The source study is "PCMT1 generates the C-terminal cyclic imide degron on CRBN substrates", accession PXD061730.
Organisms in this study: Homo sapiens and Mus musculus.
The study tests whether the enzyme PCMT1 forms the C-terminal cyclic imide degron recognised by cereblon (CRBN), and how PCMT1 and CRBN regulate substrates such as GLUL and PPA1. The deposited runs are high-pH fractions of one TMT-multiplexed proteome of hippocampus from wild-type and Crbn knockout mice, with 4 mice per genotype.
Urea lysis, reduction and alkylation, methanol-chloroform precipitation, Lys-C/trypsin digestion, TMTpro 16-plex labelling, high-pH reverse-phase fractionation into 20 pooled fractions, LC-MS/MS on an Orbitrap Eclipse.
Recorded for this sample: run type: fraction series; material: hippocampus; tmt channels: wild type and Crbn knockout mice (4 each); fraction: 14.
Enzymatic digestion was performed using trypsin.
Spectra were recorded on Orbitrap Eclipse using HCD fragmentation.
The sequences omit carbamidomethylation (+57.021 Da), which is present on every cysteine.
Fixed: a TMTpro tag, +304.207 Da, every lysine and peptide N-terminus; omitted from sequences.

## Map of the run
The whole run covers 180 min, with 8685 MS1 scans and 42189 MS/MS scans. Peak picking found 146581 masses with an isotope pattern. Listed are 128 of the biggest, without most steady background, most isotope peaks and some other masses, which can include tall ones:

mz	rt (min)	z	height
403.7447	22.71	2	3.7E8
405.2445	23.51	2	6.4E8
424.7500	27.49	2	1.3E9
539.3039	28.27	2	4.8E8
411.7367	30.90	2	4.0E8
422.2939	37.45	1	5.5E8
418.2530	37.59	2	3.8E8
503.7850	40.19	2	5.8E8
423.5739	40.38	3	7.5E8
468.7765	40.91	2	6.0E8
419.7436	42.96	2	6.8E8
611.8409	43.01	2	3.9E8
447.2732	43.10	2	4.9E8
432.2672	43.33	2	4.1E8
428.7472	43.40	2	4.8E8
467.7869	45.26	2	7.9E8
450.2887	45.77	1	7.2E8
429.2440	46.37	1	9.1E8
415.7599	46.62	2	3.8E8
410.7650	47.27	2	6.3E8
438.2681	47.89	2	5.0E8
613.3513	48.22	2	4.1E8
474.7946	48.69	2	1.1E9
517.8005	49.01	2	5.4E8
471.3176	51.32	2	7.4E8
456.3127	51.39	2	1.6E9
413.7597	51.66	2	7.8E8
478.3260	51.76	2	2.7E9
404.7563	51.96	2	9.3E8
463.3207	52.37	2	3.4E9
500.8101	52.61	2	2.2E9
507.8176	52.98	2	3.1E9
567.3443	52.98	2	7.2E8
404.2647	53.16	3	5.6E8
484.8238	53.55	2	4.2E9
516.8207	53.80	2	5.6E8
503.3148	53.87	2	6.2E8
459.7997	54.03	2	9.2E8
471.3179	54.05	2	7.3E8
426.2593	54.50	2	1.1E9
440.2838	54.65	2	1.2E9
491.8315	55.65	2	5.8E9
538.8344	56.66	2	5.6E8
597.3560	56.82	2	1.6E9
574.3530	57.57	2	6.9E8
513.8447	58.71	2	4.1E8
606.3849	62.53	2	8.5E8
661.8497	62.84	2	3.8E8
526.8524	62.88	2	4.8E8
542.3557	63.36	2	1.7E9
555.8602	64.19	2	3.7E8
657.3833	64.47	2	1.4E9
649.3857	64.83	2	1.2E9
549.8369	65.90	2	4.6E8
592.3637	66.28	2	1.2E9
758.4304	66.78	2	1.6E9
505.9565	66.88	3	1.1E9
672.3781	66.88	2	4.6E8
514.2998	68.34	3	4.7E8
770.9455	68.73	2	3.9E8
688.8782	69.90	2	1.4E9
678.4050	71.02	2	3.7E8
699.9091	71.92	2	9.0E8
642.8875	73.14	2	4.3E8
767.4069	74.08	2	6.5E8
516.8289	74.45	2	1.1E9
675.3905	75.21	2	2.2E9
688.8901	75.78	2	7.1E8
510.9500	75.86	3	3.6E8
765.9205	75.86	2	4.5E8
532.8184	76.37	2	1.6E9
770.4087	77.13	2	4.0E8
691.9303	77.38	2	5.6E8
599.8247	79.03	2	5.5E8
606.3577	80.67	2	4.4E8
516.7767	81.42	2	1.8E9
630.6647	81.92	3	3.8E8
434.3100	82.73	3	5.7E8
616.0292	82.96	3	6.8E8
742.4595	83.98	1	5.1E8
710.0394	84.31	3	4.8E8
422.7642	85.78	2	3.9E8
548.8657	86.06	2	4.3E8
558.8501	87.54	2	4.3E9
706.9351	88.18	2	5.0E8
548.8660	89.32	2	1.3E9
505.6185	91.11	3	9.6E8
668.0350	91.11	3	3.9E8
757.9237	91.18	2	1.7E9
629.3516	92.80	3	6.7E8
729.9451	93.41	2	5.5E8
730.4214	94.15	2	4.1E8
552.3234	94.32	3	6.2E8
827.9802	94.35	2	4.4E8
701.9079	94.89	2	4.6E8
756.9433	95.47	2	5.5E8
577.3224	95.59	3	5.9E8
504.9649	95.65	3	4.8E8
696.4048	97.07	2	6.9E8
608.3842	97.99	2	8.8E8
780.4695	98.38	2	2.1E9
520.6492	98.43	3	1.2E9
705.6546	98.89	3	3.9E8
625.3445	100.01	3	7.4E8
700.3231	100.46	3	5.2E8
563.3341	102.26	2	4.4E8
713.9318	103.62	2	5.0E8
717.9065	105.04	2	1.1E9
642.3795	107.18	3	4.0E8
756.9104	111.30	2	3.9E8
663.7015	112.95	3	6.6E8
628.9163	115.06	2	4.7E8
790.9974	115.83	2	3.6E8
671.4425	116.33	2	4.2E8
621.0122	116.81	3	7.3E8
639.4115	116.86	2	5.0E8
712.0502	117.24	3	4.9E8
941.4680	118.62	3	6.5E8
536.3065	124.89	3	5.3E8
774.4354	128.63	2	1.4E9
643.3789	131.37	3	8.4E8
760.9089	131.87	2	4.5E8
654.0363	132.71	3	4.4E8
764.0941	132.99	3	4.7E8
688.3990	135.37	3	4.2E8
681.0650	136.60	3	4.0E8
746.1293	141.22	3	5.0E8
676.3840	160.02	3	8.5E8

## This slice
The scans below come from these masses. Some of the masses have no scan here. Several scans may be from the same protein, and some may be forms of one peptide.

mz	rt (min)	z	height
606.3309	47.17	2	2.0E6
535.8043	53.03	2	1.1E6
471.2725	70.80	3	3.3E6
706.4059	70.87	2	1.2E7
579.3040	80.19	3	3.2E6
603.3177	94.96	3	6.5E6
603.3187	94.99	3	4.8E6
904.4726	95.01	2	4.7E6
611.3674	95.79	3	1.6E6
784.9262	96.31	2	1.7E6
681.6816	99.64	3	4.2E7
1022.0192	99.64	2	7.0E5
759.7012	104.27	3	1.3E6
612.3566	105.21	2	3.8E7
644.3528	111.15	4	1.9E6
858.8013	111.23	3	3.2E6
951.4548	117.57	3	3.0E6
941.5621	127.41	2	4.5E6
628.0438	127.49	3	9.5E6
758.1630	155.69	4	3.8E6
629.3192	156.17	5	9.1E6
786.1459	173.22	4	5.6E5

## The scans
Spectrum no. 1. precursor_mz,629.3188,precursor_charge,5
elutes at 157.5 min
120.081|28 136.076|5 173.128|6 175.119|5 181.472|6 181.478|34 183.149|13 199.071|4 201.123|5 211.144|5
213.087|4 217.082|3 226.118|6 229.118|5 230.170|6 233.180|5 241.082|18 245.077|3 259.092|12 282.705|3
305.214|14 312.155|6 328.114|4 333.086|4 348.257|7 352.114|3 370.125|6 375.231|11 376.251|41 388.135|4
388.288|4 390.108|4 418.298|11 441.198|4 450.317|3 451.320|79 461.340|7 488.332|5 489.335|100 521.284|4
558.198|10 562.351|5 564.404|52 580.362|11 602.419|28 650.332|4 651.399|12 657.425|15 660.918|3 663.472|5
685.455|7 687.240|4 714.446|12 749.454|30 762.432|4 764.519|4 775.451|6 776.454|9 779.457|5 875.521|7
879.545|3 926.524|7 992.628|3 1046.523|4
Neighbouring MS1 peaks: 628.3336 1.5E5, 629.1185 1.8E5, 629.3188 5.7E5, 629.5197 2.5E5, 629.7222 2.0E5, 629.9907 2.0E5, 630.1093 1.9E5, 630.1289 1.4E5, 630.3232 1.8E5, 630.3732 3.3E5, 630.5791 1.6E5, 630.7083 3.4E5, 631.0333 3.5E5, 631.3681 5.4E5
Shortlist:
- AIPAGCGDEEEEEEESILDTVLK picked at isotope +1 99%
Assigned peaks:
120.081|28 [none] 136.076|5 [none] 173.128|6 [internal SI-CO] 175.119|5 [none] 181.472|6 [none] 181.478|34 [none] 183.149|13 [internal IP-CO] 199.071|4 [internal ES-H2O] 201.123|5 [internal SI] 211.144|5 [internal IP]
213.087|4 [none] 217.082|3 [internal ES] 226.118|6 [internal PAG] 229.118|5 [internal LD] 230.170|6 [none] 233.180|5 [none] 241.082|18 [internal EE-H2O] 245.077|3 [internal DE] 259.092|12 [internal EE] 282.705|3 [y2++]
305.214|14 [intact tag] 312.155|6 [none] 328.114|4 [none] 333.086|4 [internal CGD] 348.257|7 [a1+] 352.114|3 [none] 370.125|6 [internal EEE-H2O] 375.231|11 [none] 376.251|41 [b1+] 388.135|4 [internal EEE]
388.288|4 [none] 390.108|4 [internal GCGD] 418.298|11 [none] 441.198|4 [none] 450.317|3 [none] 451.320|79 [y1+] 461.340|7 [a2+] 488.332|5 [none] 489.335|100 [b2+] 521.284|4 [none]
558.198|10 [internal PAGCGD] 562.351|5 [none] 564.404|52 [y2+] 580.362|11 [none] 602.419|28 [none] 650.332|4 [none] 651.399|12 [none] 657.425|15 [b4+] 660.918|3 [none] 663.472|5 [y3+]
685.455|7 [none] 687.240|4 [none] 714.446|12 [b5+] 749.454|30 [none] 762.432|4 [none] 764.519|4 [y4+] 775.451|6 [none] 776.454|9 [none] 779.457|5 [none] 875.521|7 [none]
879.545|3 [y5+] 926.524|7 [none] 992.628|3 [y6+] 1046.523|4 [b8+]

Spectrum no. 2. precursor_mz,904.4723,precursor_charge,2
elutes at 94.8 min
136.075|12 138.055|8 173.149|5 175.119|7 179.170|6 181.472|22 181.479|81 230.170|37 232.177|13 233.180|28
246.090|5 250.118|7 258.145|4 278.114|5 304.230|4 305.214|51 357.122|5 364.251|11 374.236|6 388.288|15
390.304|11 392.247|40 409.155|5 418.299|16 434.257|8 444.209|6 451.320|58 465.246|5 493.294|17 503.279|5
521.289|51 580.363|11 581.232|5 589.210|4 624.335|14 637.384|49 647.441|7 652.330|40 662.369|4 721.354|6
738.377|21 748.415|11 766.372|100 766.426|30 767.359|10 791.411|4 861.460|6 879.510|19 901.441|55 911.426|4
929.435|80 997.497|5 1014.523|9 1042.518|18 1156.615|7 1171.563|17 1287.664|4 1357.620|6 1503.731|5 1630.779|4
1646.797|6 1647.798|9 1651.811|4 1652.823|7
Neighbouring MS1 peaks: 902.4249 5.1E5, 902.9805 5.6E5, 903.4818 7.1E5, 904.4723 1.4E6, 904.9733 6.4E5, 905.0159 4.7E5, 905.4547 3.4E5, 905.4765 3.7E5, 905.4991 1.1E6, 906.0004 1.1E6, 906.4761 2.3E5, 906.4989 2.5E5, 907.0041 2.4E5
Shortlist:
- SEMNYIEGEK 99%
Assigned peaks:
136.075|12 [immonium Y] 138.055|8 [none] 173.149|5 [none] 175.119|7 [none] 179.170|6 [none] 181.472|22 [none] 181.479|81 [none] 230.170|37 [none] 232.177|13 [none] 233.180|28 [none]
246.090|5 [internal MN] 250.118|7 [internal NY-CO] 258.145|4 [none] 278.114|5 [internal NY] 304.230|4 [none] 305.214|51 [intact tag] 357.122|5 [none] 364.251|11 [a1+] 374.236|6 [none] 388.288|15 [none]
390.304|11 [none] 392.247|40 [b1+] 409.155|5 [internal MNY] 418.299|16 [none] 434.257|8 [none] 444.209|6 [none] 451.320|58 [y1+] 465.246|5 [none] 493.294|17 [a2+] 503.279|5 [b2-H2O+]
521.289|51 [b2+] 580.363|11 [y2+] 581.232|5 [none] 589.210|4 [none] 624.335|14 [a3+] 637.384|49 [y3+] 647.441|7 [none] 652.330|40 [b3+] 662.369|4 [none] 721.354|6 [none]
738.377|21 [a4+] 748.415|11 [y4-H2O+] 766.372|100 [b4+] 766.426|30 [y4+] 767.359|10 [none] 791.411|4 [none] 861.460|6 [none] 879.510|19 [y5+] 901.441|55 [a5+] 911.426|4 [b5-H2O+]
929.435|80 [b5+] 997.497|5 [none] 1014.523|9 [a6+] 1042.518|18 [b6+] 1156.615|7 [y7+] 1171.563|17 [b7+] 1287.664|4 [y8+] 1357.620|6 [b9+] 1503.731|5 [none] 1630.779|4 [none]
1646.797|6 [none] 1647.798|9 [none] 1651.811|4 [none] 1652.823|7 [none]

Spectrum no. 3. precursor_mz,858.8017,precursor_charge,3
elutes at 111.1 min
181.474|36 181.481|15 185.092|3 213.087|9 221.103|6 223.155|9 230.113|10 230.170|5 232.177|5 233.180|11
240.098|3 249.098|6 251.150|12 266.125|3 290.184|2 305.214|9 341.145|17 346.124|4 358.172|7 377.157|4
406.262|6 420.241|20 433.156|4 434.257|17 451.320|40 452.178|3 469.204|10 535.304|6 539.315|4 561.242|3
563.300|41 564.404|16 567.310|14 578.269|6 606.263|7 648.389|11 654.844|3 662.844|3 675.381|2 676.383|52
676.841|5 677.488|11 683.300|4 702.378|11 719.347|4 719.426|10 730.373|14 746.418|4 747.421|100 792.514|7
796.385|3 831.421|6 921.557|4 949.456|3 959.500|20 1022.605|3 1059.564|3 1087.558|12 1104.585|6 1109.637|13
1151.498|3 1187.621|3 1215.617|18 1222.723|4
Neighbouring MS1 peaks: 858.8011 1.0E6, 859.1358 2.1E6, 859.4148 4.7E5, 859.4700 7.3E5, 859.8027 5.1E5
Shortlist:
- EELAPDQQHLSTEDLIK 99%
Assigned peaks:
181.474|36 [none] 181.481|15 [none] 185.092|3 [internal PD-CO] 213.087|9 [internal PD] 221.103|6 [none] 223.155|9 [internal HL-CO] 230.113|10 [none] 230.170|5 [none] 232.177|5 [none] 233.180|11 [none]
240.098|3 [none] 249.098|6 [none] 251.150|12 [internal HL] 266.125|3 [internal QH] 290.184|2 [none] 305.214|9 [intact tag] 341.145|17 [internal PDQ] 346.124|4 [internal TED] 358.172|7 [none] 377.157|4 [none]
406.262|6 [a1+] 420.241|20 [none] 433.156|4 [internal STED] 434.257|17 [b1+] 451.320|40 [y1+] 452.178|3 [none] 469.204|10 [internal PDQQ] 535.304|6 [a2+] 539.315|4 [none] 561.242|3 [none]
563.300|41 [b2+] 564.404|16 [y2+] 567.310|14 [none] 578.269|6 [none] 606.263|7 [internal PDQQH] 648.389|11 [a3+] 654.844|3 [none] 662.844|3 [none] 675.381|2 [none] 676.383|52 [b3+]
676.841|5 [b9++] 677.488|11 [y3+] 683.300|4 [none] 702.378|11 [none] 719.347|4 [internal PDQQHL] 719.426|10 [a4+] 730.373|14 [none] 746.418|4 [none] 747.421|100 [b4+] 792.514|7 [y4+]
796.385|3 [none] 831.421|6 [none] 921.557|4 [y5+] 949.456|3 [b14++] 959.500|20 [b6+] 1022.605|3 [y6+] 1059.564|3 [a7+] 1087.558|12 [b7+] 1104.585|6 [none] 1109.637|13 [y7+]
1151.498|3 [none] 1187.621|3 [a8+] 1215.617|18 [b8+] 1222.723|4 [y8+]

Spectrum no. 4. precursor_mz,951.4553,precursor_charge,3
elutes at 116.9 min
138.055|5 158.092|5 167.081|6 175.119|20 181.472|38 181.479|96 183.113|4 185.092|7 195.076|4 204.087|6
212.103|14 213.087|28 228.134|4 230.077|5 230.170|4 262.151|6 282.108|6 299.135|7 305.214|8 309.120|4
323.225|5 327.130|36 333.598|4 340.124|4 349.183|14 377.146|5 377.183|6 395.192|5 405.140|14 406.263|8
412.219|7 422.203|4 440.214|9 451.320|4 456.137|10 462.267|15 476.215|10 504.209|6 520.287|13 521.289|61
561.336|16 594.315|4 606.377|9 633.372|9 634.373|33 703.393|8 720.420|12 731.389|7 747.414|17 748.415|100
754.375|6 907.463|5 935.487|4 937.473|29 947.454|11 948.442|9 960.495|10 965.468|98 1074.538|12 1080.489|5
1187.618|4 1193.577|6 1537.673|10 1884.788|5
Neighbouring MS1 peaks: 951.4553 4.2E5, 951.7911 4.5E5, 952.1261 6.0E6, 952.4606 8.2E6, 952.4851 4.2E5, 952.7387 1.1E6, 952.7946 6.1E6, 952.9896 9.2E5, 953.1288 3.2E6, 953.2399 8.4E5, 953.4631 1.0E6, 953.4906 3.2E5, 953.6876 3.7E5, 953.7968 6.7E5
Shortlist: no reliable match

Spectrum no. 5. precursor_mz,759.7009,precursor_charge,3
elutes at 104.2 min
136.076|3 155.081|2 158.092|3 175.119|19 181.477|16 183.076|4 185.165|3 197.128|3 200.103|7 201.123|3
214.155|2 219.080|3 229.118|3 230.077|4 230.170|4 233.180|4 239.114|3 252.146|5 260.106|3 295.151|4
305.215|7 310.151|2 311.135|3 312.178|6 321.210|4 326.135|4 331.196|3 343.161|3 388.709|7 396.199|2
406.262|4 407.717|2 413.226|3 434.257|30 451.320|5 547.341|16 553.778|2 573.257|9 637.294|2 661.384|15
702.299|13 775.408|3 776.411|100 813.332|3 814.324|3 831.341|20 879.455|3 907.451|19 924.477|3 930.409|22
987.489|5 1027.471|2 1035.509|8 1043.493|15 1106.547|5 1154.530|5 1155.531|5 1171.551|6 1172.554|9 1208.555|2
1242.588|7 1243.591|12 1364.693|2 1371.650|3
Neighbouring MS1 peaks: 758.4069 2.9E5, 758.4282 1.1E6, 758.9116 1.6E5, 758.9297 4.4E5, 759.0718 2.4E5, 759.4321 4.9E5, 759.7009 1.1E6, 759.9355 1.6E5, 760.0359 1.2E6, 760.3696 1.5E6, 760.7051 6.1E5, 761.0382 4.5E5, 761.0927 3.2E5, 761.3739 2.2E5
Shortlist:
- ELNDMQAQLVEECTHR 99%
Assigned peaks:
136.076|3 [none] 155.081|2 [none] 158.092|3 [y1-NH3+] 175.119|19 [y1+] 181.477|16 [none] 183.076|4 [none] 185.165|3 [none] 197.128|3 [none] 200.103|7 [internal QA] 201.123|3 [internal VE-CO]
214.155|2 [none] 219.080|3 [none] 229.118|3 [internal VE] 230.077|4 [internal ND] 230.170|4 [none] 233.180|4 [none] 239.114|3 [internal TH] 252.146|5 [none] 260.106|3 [internal MQ] 295.151|4 [y2-NH3+]
305.215|7 [intact tag] 310.151|2 [none] 311.135|3 [none] 312.178|6 [y2+] 321.210|4 [none] 326.135|4 [none] 331.196|3 [none] 343.161|3 [internal LND] 388.709|7 [none] 396.199|2 [y3-NH3+]
406.262|4 [a1+] 407.717|2 [none] 413.226|3 [y3+] 434.257|30 [b1+] 451.320|5 [none] 547.341|16 [b2+] 553.778|2 [none] 573.257|9 [y4+] 637.294|2 [none] 661.384|15 [b3+]
702.299|13 [y5+] 775.408|3 [none] 776.411|100 [b4+] 813.332|3 [y6-H2O+] 814.324|3 [none] 831.341|20 [y6+] 879.455|3 [a5+] 907.451|19 [b5+] 924.477|3 [none] 930.409|22 [y7+]
987.489|5 [none] 1027.471|2 [none] 1035.509|8 [b6+] 1043.493|15 [y8+] 1106.547|5 [b7+] 1154.530|5 [y9-NH3+] 1155.531|5 [y9-NH3+ iso1] 1171.551|6 [y9+] 1172.554|9 [y9+ iso1] 1208.555|2 [none]
1242.588|7 [y10+] 1243.591|12 [none] 1364.693|2 [none] 1371.650|3 [none]

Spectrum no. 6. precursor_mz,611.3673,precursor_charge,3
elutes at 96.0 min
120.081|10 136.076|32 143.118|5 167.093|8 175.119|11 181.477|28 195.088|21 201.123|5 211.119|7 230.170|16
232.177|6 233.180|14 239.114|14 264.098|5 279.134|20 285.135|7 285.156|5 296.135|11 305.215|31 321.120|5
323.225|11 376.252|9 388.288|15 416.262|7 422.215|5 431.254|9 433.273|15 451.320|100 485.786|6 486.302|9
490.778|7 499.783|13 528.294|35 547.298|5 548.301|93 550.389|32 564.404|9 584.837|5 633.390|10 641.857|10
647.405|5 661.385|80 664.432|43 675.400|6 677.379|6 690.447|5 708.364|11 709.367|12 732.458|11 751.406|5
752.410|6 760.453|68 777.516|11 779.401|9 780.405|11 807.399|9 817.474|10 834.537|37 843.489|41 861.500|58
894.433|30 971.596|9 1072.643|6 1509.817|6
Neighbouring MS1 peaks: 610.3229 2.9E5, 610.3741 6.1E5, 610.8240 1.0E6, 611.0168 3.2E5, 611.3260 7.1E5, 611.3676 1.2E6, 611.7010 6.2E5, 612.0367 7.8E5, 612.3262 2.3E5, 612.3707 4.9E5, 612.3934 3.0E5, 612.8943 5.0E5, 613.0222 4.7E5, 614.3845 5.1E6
Shortlist:
- QDLVTHGINVK 99%
Assigned peaks:
120.081|10 [none] 136.076|32 [none] 143.118|5 [none] 167.093|8 [internal HG-CO] 175.119|11 [none] 181.477|28 [none] 195.088|21 [internal HG] 201.123|5 [internal VT] 211.119|7 [internal TH-CO] 230.170|16 [none]
232.177|6 [none] 233.180|14 [none] 239.114|14 [internal TH] 264.098|5 [none] 279.134|20 [none] 285.135|7 [none] 285.156|5 [internal GIN] 296.135|11 [internal THG] 305.215|31 [intact tag] 321.120|5 [none]
323.225|11 [none] 376.252|9 [none] 388.288|15 [none] 416.262|7 [none] 422.215|5 [internal HGIN] 431.254|9 [none] 433.273|15 [b1+] 451.320|100 [y1+] 485.786|6 [none] 486.302|9 [y6++]
490.778|7 [b6-H2O++] 499.783|13 [b6++] 528.294|35 [b7++] 547.298|5 [none] 548.301|93 [b2+] 550.389|32 [y2+] 564.404|9 [none] 584.837|5 [b8++] 633.390|10 [a3+] 641.857|10 [b9++]
647.405|5 [y3-NH3+] 661.385|80 [b3+] 664.432|43 [y3+] 675.400|6 [none] 677.379|6 [none] 690.447|5 [none] 708.364|11 [none] 709.367|12 [none] 732.458|11 [a4+] 751.406|5 [none]
752.410|6 [none] 760.453|68 [b4+] 777.516|11 [y4+] 779.401|9 [none] 780.405|11 [none] 807.399|9 [none] 817.474|10 [none] 834.537|37 [y5+] 843.489|41 [b5-H2O+] 861.500|58 [b5+]
894.433|30 [none] 971.596|9 [y6+] 1072.643|6 [y7+] 1509.817|6 [none]

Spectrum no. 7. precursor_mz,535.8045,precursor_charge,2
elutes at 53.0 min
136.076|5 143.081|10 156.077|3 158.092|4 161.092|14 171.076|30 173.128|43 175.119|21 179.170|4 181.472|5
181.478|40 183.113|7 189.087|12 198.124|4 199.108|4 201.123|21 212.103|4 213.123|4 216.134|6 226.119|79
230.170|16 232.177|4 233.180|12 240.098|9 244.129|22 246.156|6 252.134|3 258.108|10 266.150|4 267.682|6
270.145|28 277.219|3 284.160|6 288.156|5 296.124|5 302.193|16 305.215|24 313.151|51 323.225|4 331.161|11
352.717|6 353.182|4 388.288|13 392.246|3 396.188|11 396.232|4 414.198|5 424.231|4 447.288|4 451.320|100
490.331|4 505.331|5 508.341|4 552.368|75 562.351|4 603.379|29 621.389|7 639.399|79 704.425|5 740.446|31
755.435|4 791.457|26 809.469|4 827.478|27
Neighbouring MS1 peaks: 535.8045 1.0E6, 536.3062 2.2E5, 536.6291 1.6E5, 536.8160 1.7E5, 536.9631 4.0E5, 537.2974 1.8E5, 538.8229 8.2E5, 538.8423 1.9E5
Shortlist: unknown

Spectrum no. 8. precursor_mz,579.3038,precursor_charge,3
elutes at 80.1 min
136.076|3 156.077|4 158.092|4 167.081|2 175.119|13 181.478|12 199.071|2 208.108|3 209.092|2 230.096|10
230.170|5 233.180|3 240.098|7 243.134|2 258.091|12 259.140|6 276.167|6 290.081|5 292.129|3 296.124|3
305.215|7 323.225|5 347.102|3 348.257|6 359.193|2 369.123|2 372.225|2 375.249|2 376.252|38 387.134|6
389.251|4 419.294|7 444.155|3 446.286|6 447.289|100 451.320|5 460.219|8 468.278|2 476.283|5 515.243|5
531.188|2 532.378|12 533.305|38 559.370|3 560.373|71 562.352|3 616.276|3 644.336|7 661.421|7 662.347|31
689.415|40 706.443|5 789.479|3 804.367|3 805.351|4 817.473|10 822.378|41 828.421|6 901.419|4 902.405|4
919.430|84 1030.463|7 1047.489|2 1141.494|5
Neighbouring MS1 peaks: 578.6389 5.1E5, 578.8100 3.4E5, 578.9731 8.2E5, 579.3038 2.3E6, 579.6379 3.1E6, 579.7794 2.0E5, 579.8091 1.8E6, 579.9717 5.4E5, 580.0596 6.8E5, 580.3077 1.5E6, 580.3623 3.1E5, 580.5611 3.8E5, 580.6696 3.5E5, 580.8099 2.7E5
Shortlist:
- AALEQPCEGSLTR 99%
Assigned peaks:
136.076|3 [none] 156.077|4 [none] 158.092|4 [y1-NH3+] 167.081|2 [none] 175.119|13 [y1+] 181.478|12 [none] 199.071|2 [none] 208.108|3 [none] 209.092|2 [none] 230.096|10 [internal PC-CO]
230.170|5 [none] 233.180|3 [none] 240.098|7 [none] 243.134|2 [internal LE] 258.091|12 [internal PC] 259.140|6 [y2-NH3+] 276.167|6 [y2+] 290.081|5 [internal CE] 292.129|3 [none] 296.124|3 [none]
305.215|7 [intact tag] 323.225|5 [none] 347.102|3 [internal CEG] 348.257|6 [a1+] 359.193|2 [internal GSLT] 369.123|2 [internal PCE-H2O] 372.225|2 [y3-NH3+] 375.249|2 [none] 376.252|38 [b1+] 387.134|6 [internal PCE]
389.251|4 [y3+] 419.294|7 [a2+] 444.155|3 [internal PCEG] 446.286|6 [none] 447.289|100 [b2+] 451.320|5 [none] 460.219|8 [y8++] 468.278|2 [none] 476.283|5 [y4+] 515.243|5 [y9-H2O++]
531.188|2 [internal PCEGS] 532.378|12 [a3+] 533.305|38 [y5+] 559.370|3 [none] 560.373|71 [b3+] 562.352|3 [none] 616.276|3 [none] 644.336|7 [y6-H2O+] 661.421|7 [a4+] 662.347|31 [y6+]
689.415|40 [b4+] 706.443|5 [none] 789.479|3 [a5+] 804.367|3 [y7-H2O+] 805.351|4 [y7-NH3+] 817.473|10 [b5+] 822.378|41 [y7+] 828.421|6 [none] 901.419|4 [y8-H2O+] 902.405|4 [y8-NH3+]
919.430|84 [y8+] 1030.463|7 [y9-NH3+] 1047.489|2 [y9+] 1141.494|5 [none]

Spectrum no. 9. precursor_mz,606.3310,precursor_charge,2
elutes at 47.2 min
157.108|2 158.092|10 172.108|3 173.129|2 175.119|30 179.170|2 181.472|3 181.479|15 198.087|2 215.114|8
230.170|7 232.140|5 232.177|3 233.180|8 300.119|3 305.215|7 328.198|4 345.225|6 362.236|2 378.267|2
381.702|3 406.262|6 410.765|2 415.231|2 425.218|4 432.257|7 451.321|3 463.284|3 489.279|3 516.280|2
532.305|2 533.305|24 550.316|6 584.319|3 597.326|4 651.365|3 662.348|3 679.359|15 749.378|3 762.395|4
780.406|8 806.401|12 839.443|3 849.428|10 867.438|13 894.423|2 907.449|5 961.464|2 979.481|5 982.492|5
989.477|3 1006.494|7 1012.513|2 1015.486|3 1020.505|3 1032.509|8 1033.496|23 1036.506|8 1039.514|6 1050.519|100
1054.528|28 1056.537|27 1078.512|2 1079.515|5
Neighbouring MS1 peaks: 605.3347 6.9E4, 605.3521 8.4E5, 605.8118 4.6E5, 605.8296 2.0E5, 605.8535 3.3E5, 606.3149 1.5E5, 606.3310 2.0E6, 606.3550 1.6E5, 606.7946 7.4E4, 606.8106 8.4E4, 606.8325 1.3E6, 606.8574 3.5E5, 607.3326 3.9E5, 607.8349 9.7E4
Shortlist:
- TGSETSLGR 99%
Assigned peaks:
157.108|2 [y1-H2O+] 158.092|10 [y1-NH3+] 172.108|3 [none] 173.129|2 [none] 175.119|30 [y1+] 179.170|2 [none] 181.472|3 [none] 181.479|15 [none] 198.087|2 [none] 215.114|8 [y2-NH3+]
230.170|7 [none] 232.140|5 [y2+] 232.177|3 [none] 233.180|8 [none] 300.119|3 [none] 305.215|7 [intact tag] 328.198|4 [y3-NH3+] 345.225|6 [y3+] 362.236|2 [none] 378.267|2 [a1+]
381.702|3 [none] 406.262|6 [b1+] 410.765|2 [none] 415.231|2 [y4-NH3+] 425.218|4 [none] 432.257|7 [y4+] 451.321|3 [none] 463.284|3 [b2+] 489.279|3 [none] 516.280|2 [y5-NH3+]
532.305|2 [b3-H2O+] 533.305|24 [y5+] 550.316|6 [b3+] 584.319|3 [none] 597.326|4 [p-H2O++] 651.365|3 [a4+] 662.348|3 [y6+] 679.359|15 [b4+] 749.378|3 [y7+] 762.395|4 [b5-H2O+]
780.406|8 [b5+] 806.401|12 [y8+] 839.443|3 [a6+] 849.428|10 [b6-H2O+] 867.438|13 [b6+] 894.423|2 [none] 907.449|5 [none] 961.464|2 [none] 979.481|5 [none] 982.492|5 [none]
989.477|3 [none] 1006.494|7 [none] 1012.513|2 [none] 1015.486|3 [none] 1020.505|3 [none] 1032.509|8 [none] 1033.496|23 [none] 1036.506|8 [none] 1039.514|6 [none] 1050.519|100 [none]
1054.528|28 [none] 1056.537|27 [none] 1078.512|2 [none] 1079.515|5 [none]

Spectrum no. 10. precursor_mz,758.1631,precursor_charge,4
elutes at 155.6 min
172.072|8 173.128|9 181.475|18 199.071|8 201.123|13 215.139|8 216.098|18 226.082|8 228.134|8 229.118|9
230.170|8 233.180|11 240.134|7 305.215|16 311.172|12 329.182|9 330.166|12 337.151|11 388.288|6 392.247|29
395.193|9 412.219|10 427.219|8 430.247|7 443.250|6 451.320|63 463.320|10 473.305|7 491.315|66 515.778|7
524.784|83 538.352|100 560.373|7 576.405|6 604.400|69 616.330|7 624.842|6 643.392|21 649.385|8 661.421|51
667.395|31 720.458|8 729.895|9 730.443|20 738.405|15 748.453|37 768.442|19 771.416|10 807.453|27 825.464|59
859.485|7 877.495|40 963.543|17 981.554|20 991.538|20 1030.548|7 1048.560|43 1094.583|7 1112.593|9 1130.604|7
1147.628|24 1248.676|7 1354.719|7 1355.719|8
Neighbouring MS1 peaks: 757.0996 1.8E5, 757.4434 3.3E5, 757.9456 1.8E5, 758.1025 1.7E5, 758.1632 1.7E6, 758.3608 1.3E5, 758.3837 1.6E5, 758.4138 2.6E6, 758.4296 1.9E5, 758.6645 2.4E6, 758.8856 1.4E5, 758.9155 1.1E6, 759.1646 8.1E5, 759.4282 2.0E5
Shortlist:
- SVLGSENGVTNLTVELMGVGTESK 99%
Assigned peaks:
172.072|8 [internal NG] 173.128|9 [internal VT-CO] 181.475|18 [none] 199.071|8 [none] 201.123|13 [internal VT] 215.139|8 [internal LT] 216.098|18 [internal TN] 226.082|8 [none] 228.134|8 [internal NL] 229.118|9 [internal VE]
230.170|8 [none] 233.180|11 [none] 240.134|7 [none] 305.215|16 [intact tag] 311.172|12 [internal TNL-H2O] 329.182|9 [internal TNL] 330.166|12 [internal TVE] 337.151|11 [none] 388.288|6 [none] 392.247|29 [b1+]
395.193|9 [none] 412.219|10 [none] 427.219|8 [none] 430.247|7 [none] 443.250|6 [internal LTVE] 451.320|63 [y1+] 463.320|10 [a2+] 473.305|7 [b2-H2O+] 491.315|66 [b2+] 515.778|7 [none]
524.784|83 [none] 538.352|100 [y2+] 560.373|7 [none] 576.405|6 [a3+] 604.400|69 [b3+] 616.330|7 [none] 624.842|6 [none] 643.392|21 [none] 649.385|8 [y3-H2O+] 661.421|51 [b4+]
667.395|31 [y3+] 720.458|8 [a5+] 729.895|9 [none] 730.443|20 [b5-H2O+] 738.405|15 [none] 748.453|37 [b5+] 768.442|19 [y4+] 771.416|10 [none] 807.453|27 [y5-H2O+] 825.464|59 [y5+]
859.485|7 [b6-H2O+] 877.495|40 [b6+] 963.543|17 [y7-H2O+] 981.554|20 [y7+] 991.538|20 [b7+] 1030.548|7 [b8-H2O+] 1048.560|43 [b8+] 1094.583|7 [y8-H2O+] 1112.593|9 [y8+] 1130.604|7 [b9-NH3+]
1147.628|24 [b9+] 1248.676|7 [b10+] 1354.719|7 [y10+] 1355.719|8 [y10+ iso1]

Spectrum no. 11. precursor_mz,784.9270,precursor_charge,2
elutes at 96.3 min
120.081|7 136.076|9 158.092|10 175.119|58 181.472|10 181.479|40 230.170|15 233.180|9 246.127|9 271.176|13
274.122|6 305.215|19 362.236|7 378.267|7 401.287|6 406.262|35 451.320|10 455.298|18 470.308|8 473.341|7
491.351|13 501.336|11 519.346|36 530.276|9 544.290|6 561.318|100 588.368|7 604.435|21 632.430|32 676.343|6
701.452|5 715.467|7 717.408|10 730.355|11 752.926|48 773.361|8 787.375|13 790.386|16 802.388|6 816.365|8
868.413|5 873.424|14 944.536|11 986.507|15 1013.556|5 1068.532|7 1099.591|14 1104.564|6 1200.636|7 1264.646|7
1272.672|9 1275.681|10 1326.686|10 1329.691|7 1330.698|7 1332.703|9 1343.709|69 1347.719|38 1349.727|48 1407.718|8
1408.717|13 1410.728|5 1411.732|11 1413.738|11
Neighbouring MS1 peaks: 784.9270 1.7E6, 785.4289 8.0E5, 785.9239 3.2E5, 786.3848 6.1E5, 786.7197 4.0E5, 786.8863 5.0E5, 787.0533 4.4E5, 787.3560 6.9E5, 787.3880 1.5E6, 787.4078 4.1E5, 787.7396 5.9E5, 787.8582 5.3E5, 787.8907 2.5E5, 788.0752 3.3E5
Shortlist:
- TIIM(ox)NDCIIR 99%
Assigned peaks:
120.081|7 [none] 136.076|9 [none] 158.092|10 [y1-NH3+] 175.119|58 [y1+] 181.472|10 [none] 181.479|40 [none] 230.170|15 [none] 233.180|9 [none] 246.127|9 [none] 271.176|13 [y2-NH3+]
274.122|6 [none] 305.215|19 [intact tag] 362.236|7 [none] 378.267|7 [a1+] 401.287|6 [y3+] 406.262|35 [b1+] 451.320|10 [none] 455.298|18 [none] 470.308|8 [none] 473.341|7 [none]
491.351|13 [a2+] 501.336|11 [b2-H2O+] 519.346|36 [b2+] 530.276|9 [none] 544.290|6 [y4-NH3+] 561.318|100 [y4+] 588.368|7 [none] 604.435|21 [a3+] 632.430|32 [b3+] 676.343|6 [y5+]
701.452|5 [none] 715.467|7 [b4-CH4SO+] 717.408|10 [none] 730.355|11 [none] 752.926|48 [p-CH4SO++] 773.361|8 [y6-NH3+] 787.375|13 [none] 790.386|16 [y6+] 802.388|6 [none] 816.365|8 [none]
868.413|5 [none] 873.424|14 [y7-CH4SO+] 944.536|11 [b6-CH4SO+] 986.507|15 [y8-CH4SO+] 1013.556|5 [none] 1068.532|7 [none] 1099.591|14 [y9-CH4SO+] 1104.564|6 [b7-CH4SO+] 1200.636|7 [none] 1264.646|7 [none]
1272.672|9 [none] 1275.681|10 [none] 1326.686|10 [none] 1329.691|7 [none] 1330.698|7 [none] 1332.703|9 [none] 1343.709|69 [none] 1347.719|38 [none] 1349.727|48 [none] 1407.718|8 [none]
1408.717|13 [none] 1410.728|5 [none] 1411.732|11 [none] 1413.738|11 [none]

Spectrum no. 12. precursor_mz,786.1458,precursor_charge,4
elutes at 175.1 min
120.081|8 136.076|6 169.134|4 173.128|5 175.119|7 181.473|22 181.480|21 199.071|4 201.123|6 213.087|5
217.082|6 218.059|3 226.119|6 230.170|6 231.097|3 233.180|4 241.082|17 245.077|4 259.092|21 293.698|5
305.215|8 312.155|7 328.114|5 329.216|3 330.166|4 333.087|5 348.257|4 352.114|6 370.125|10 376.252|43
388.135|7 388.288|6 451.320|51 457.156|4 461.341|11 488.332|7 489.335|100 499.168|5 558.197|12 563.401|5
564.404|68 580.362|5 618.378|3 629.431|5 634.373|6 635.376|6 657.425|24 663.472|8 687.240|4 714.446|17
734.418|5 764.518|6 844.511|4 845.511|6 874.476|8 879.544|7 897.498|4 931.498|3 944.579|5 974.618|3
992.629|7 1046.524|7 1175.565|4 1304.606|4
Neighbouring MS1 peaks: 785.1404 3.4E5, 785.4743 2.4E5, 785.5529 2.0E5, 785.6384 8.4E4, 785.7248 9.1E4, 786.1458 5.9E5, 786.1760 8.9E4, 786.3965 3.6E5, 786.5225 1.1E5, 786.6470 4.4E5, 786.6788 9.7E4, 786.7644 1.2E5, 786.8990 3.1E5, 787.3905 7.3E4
Shortlist:
- AIPAGCGDEEEEEEESILDTVLK 99%
Assigned peaks:
120.081|8 [none] 136.076|6 [none] 169.134|4 [none] 173.128|5 [internal SI-CO] 175.119|7 [none] 181.473|22 [none] 181.480|21 [none] 199.071|4 [internal ES-H2O] 201.123|6 [internal SI] 213.087|5 [none]
217.082|6 [internal ES] 218.059|3 [internal GC] 226.119|6 [internal PAG] 230.170|6 [none] 231.097|3 [internal EE-CO] 233.180|4 [none] 241.082|17 [internal EE-H2O] 245.077|4 [internal DE] 259.092|21 [internal EE] 293.698|5 [none]
305.215|8 [intact tag] 312.155|7 [internal ESI-H2O] 328.114|5 [none] 329.216|3 [none] 330.166|4 [internal ESI] 333.087|5 [internal CGD] 348.257|4 [a1+] 352.114|6 [none] 370.125|10 [internal EEE-H2O] 376.252|43 [b1+]
388.135|7 [internal EEE] 388.288|6 [none] 451.320|51 [y1+] 457.156|4 [none] 461.341|11 [a2+] 488.332|7 [none] 489.335|100 [b2+] 499.168|5 [none] 558.197|12 [internal PAGCGD] 563.401|5 [none]
564.404|68 [y2+] 580.362|5 [none] 618.378|3 [none] 629.431|5 [a4+] 634.373|6 [none] 635.376|6 [none] 657.425|24 [b4+] 663.472|8 [y3+] 687.240|4 [none] 714.446|17 [b5+]
734.418|5 [none] 764.518|6 [y4+] 844.511|4 [none] 845.511|6 [none] 874.476|8 [b6+] 879.544|7 [y5+] 897.498|4 [none] 931.498|3 [b7+] 944.579|5 [none] 974.618|3 [y6-H2O+]
992.629|7 [y6+] 1046.524|7 [b8+] 1175.565|4 [b9+] 1304.606|4 [b10+]

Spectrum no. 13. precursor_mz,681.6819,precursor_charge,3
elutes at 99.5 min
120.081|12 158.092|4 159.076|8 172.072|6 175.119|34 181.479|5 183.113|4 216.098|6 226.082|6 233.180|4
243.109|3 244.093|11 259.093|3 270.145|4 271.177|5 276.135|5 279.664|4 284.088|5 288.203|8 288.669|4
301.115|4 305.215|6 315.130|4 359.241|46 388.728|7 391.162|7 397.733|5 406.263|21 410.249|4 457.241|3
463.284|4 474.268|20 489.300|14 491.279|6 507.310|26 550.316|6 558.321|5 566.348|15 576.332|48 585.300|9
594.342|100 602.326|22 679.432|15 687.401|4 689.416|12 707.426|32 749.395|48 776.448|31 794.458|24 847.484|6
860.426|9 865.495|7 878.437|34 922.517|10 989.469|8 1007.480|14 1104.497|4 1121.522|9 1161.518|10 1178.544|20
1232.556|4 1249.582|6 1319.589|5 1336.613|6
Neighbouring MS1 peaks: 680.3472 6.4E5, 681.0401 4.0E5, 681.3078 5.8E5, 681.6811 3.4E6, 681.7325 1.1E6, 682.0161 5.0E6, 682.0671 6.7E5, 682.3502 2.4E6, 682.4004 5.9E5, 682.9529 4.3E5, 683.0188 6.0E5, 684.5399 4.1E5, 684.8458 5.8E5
Shortlist:
- TTSISAGNEEFQDAIR 99%
Assigned peaks:
120.081|12 [immonium F] 158.092|4 [y1-NH3+] 159.076|8 [internal SA] 172.072|6 [internal GN] 175.119|34 [y1+] 181.479|5 [none] 183.113|4 [none] 216.098|6 [internal SAG] 226.082|6 [internal NE-H2O] 233.180|4 [none]
243.109|3 [internal AGN] 244.093|11 [internal NE] 259.093|3 [internal EE] 270.145|4 [none] 271.177|5 [y2-NH3+] 276.135|5 [internal FQ] 279.664|4 [none] 284.088|5 [none] 288.203|8 [y2+] 288.669|4 [none]
301.115|4 [internal GNE] 305.215|6 [intact tag] 315.130|4 [internal QDA] 359.241|46 [y3+] 388.728|7 [none] 391.162|7 [internal FQD] 397.733|5 [none] 406.263|21 [b1+] 410.249|4 [none] 457.241|3 [y4-NH3+]
463.284|4 [none] 474.268|20 [y4+] 489.300|14 [b2-H2O+] 491.279|6 [none] 507.310|26 [b2+] 550.316|6 [none] 558.321|5 [none] 566.348|15 [a3+] 576.332|48 [b3-H2O+] 585.300|9 [y5-NH3+]
594.342|100 [b3+] 602.326|22 [y5+] 679.432|15 [a4+] 687.401|4 [none] 689.416|12 [b4-H2O+] 707.426|32 [b4+] 749.395|48 [y6+] 776.448|31 [b5-H2O+] 794.458|24 [b5+] 847.484|6 [b6-H2O+]
860.426|9 [y7-H2O+] 865.495|7 [b6+] 878.437|34 [y7+] 922.517|10 [b7+] 989.469|8 [y8-H2O+] 1007.480|14 [y8+] 1104.497|4 [y9-NH3+] 1121.522|9 [y9+] 1161.518|10 [y10-NH3+] 1178.544|20 [y10+]
1232.556|4 [y11-NH3+] 1249.582|6 [y11+] 1319.589|5 [y12-NH3+] 1336.613|6 [y12+]

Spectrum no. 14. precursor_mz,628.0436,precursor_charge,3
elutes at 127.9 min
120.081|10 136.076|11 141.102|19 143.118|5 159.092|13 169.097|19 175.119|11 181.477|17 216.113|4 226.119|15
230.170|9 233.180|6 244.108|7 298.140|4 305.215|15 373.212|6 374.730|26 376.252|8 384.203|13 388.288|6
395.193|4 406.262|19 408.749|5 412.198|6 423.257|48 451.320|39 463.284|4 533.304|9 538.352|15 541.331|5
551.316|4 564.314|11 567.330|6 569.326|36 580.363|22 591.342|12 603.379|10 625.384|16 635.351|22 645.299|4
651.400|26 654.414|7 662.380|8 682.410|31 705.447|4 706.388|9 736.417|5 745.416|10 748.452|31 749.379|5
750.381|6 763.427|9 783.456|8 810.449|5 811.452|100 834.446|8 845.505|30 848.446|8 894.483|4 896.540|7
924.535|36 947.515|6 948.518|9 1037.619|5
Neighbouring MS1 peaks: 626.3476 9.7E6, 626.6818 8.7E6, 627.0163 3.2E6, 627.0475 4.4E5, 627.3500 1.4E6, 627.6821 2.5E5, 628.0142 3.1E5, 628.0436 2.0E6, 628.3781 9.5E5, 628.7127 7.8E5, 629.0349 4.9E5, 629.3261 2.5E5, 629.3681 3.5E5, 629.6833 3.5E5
Shortlist:
- TYIELLPPAEK 99%
Assigned peaks:
120.081|10 [none] 136.076|11 [immonium Y] 141.102|19 [internal PA-CO] 143.118|5 [none] 159.092|13 [none] 169.097|19 [internal PA] 175.119|11 [none] 181.477|17 [none] 216.113|4 [none] 226.119|15 [none]
230.170|9 [none] 233.180|6 [none] 244.108|7 [none] 298.140|4 [internal PAE] 305.215|15 [intact tag] 373.212|6 [none] 374.730|26 [y4++] 376.252|8 [none] 384.203|13 [none] 388.288|6 [none]
395.193|4 [internal PPAE] 406.262|19 [b1+] 408.749|5 [none] 412.198|6 [none] 423.257|48 [y5++] 451.320|39 [y1+] 463.284|4 [none] 533.304|9 [none] 538.352|15 [none] 541.331|5 [a2+]
551.316|4 [b2-H2O+] 564.314|11 [none] 567.330|6 [none] 569.326|36 [b2+] 580.363|22 [y2+] 591.342|12 [none] 603.379|10 [none] 625.384|16 [none] 635.351|22 [none] 645.299|4 [none]
651.400|26 [y3+] 654.414|7 [a3+] 662.380|8 [none] 682.410|31 [b3+] 705.447|4 [none] 706.388|9 [none] 736.417|5 [none] 745.416|10 [none] 748.452|31 [y4+] 749.379|5 [none]
750.381|6 [none] 763.427|9 [none] 783.456|8 [a4+] 810.449|5 [none] 811.452|100 [b4+] 834.446|8 [none] 845.505|30 [y5+] 848.446|8 [none] 894.483|4 [none] 896.540|7 [a5+]
924.535|36 [b5+] 947.515|6 [none] 948.518|9 [none] 1037.619|5 [b6+]

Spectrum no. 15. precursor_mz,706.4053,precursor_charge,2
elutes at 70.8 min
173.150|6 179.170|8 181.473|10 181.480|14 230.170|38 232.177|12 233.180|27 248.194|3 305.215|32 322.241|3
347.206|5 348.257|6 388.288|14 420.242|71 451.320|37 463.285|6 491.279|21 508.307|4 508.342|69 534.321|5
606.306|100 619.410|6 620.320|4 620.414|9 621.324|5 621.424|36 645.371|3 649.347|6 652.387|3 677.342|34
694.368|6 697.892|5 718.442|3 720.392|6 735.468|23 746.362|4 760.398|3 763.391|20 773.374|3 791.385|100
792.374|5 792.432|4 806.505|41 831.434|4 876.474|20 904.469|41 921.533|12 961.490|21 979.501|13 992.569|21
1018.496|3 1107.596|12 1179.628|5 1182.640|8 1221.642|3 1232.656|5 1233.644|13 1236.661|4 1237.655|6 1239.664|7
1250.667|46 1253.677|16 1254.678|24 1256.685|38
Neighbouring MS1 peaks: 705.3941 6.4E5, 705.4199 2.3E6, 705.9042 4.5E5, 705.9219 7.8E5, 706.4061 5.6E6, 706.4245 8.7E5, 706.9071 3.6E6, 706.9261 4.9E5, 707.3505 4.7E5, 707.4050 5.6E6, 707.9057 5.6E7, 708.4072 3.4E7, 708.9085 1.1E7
Shortlist:
- DADANLGK 99%
Assigned peaks:
173.150|6 [none] 179.170|8 [none] 181.473|10 [none] 181.480|14 [none] 230.170|38 [none] 232.177|12 [none] 233.180|27 [none] 248.194|3 [none] 305.215|32 [intact tag] 322.241|3 [none]
347.206|5 [none] 348.257|6 [none] 388.288|14 [none] 420.242|71 [b1+] 451.320|37 [y1+] 463.285|6 [a2+] 491.279|21 [b2+] 508.307|4 [none] 508.342|69 [y2+] 534.321|5 [none]
606.306|100 [b3+] 619.410|6 [none] 620.320|4 [none] 620.414|9 [none] 621.324|5 [none] 621.424|36 [y3+] 645.371|3 [none] 649.347|6 [a4+] 652.387|3 [none] 677.342|34 [b4+]
694.368|6 [none] 697.892|5 [p-NH3++] 718.442|3 [y4-NH3+] 720.392|6 [none] 735.468|23 [y4+] 746.362|4 [none] 760.398|3 [none] 763.391|20 [a5+] 773.374|3 [b5-H2O+] 791.385|100 [b5+]
792.374|5 [none] 792.432|4 [none] 806.505|41 [y5+] 831.434|4 [none] 876.474|20 [a6+] 904.469|41 [b6+] 921.533|12 [y6+] 961.490|21 [b7+] 979.501|13 [none] 992.569|21 [y7+]
1018.496|3 [none] 1107.596|12 [none] 1179.628|5 [none] 1182.640|8 [none] 1221.642|3 [none] 1232.656|5 [none] 1233.644|13 [none] 1236.661|4 [none] 1237.655|6 [none] 1239.664|7 [none]
1250.667|46 [none] 1253.677|16 [none] 1254.678|24 [none] 1256.685|38 [none]

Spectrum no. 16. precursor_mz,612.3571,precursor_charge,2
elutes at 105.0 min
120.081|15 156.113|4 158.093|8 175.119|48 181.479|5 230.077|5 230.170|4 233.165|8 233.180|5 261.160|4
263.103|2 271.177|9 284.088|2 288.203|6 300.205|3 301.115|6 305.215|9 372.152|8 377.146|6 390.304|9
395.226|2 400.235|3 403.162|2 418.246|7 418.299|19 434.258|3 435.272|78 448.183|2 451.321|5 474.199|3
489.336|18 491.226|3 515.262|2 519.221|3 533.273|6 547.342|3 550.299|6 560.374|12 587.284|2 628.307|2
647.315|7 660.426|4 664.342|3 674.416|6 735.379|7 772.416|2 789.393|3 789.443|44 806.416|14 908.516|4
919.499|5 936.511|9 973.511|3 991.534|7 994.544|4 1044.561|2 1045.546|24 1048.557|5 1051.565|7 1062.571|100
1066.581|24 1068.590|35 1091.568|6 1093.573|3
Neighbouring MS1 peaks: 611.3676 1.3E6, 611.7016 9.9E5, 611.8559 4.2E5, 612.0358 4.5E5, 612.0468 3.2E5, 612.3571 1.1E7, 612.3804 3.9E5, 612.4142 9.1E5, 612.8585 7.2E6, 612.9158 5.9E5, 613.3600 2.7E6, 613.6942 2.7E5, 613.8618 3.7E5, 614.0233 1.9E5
Shortlist:
- LAANDFLR 99%
Assigned peaks:
120.081|15 [immonium F] 156.113|4 [none] 158.093|8 [y1-NH3+] 175.119|48 [y1+] 181.479|5 [none] 230.077|5 [internal ND] 230.170|4 [none] 233.165|8 [internal FL-CO] 233.180|5 [none] 261.160|4 [internal FL]
263.103|2 [internal DF] 271.177|9 [y2-NH3+] 284.088|2 [none] 288.203|6 [y2+] 300.205|3 [none] 301.115|6 [internal AND] 305.215|9 [intact tag] 372.152|8 [internal AAND] 377.146|6 [internal NDF] 390.304|9 [a1+]
395.226|2 [none] 400.235|3 [none] 403.162|2 [none] 418.246|7 [y3-NH3+] 418.299|19 [b1+] 434.258|3 [none] 435.272|78 [y3+] 448.183|2 [internal ANDF] 451.321|5 [none] 474.199|3 [none]
489.336|18 [b2+] 491.226|3 [none] 515.262|2 [none] 519.221|3 [none] 533.273|6 [y4-NH3+] 547.342|3 [none] 550.299|6 [y4+] 560.374|12 [b3+] 587.284|2 [none] 628.307|2 [none]
647.315|7 [y5-NH3+] 660.426|4 [none] 664.342|3 [y5+] 674.416|6 [b4+] 735.379|7 [y6+] 772.416|2 [b5-NH3+] 789.393|3 [y7-NH3+] 789.443|44 [b5+] 806.416|14 [y7+] 908.516|4 [a6+]
919.499|5 [none] 936.511|9 [b6+] 973.511|3 [none] 991.534|7 [none] 994.544|4 [none] 1044.561|2 [none] 1045.546|24 [none] 1048.557|5 [none] 1051.565|7 [none] 1062.571|100 [none]
1066.581|24 [none] 1068.590|35 [none] 1091.568|6 [none] 1093.573|3 [none]

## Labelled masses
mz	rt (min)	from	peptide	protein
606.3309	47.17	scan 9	TGSETSLGR	Mff
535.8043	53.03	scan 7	no label	-
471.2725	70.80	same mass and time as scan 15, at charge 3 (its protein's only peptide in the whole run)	DADANLGK	Vti1a (rests on one peptide)
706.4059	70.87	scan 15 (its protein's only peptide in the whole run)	DADANLGK	Vti1a (rests on one peptide)
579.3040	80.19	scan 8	AALEQPCEGSLTR	Cplx2
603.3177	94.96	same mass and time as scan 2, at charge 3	SEMNYIEGEK	Sorbs1
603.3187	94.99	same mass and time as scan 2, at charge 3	SEMNYIEGEK	Sorbs1
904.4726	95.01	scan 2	SEMNYIEGEK	Sorbs1
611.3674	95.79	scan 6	QDLVTHGINVK	Cars2
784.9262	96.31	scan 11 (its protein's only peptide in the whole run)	TIIM(ox)NDCIIR	Dctn5 (rests on one peptide)
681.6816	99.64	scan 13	TTSISAGNEEFQDAIR	Cep76
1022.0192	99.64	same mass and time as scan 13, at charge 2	TTSISAGNEEFQDAIR	Cep76
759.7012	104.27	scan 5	ELNDMQAQLVEECTHR	Rock1
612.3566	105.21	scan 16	LAANDFLR	Slc25a18
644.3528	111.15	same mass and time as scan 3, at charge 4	EELAPDQQHLSTEDLIK	Cep76
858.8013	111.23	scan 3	EELAPDQQHLSTEDLIK	Cep76
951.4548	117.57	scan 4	no label	-
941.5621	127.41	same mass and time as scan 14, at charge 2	TYIELLPPAEK	Sorbs1
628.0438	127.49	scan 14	TYIELLPPAEK	Sorbs1
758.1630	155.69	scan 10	SVLGSENGVTNLTVELMGVGTESK	Cep76
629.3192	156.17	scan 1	AIPAGCGDEEEEEEESILDTVLK picked at isotope +1	Cplx2
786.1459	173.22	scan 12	AIPAGCGDEEEEEEESILDTVLK	Cplx2

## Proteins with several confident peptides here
- Scans 1, 8 and 12: 2 peptides of Complexin-2 (Cplx2, P84086). These scans cover residues 84-96 and 100-122 of its 134 residues.
- Scans 2 and 14: 2 peptides of Sorbin and SH3 domain-containing protein 1 (Sorbs1, Q62417). These scans cover residues 270-279 and 1101-1111 of its 1290 residues.
- Scans 3, 10 and 13: 3 peptides of Centrosomal protein of 76 kDa (Cep76, Q0VEJ0). These scans cover residues 38-54, 217-240 and 569-584 of its 659 residues.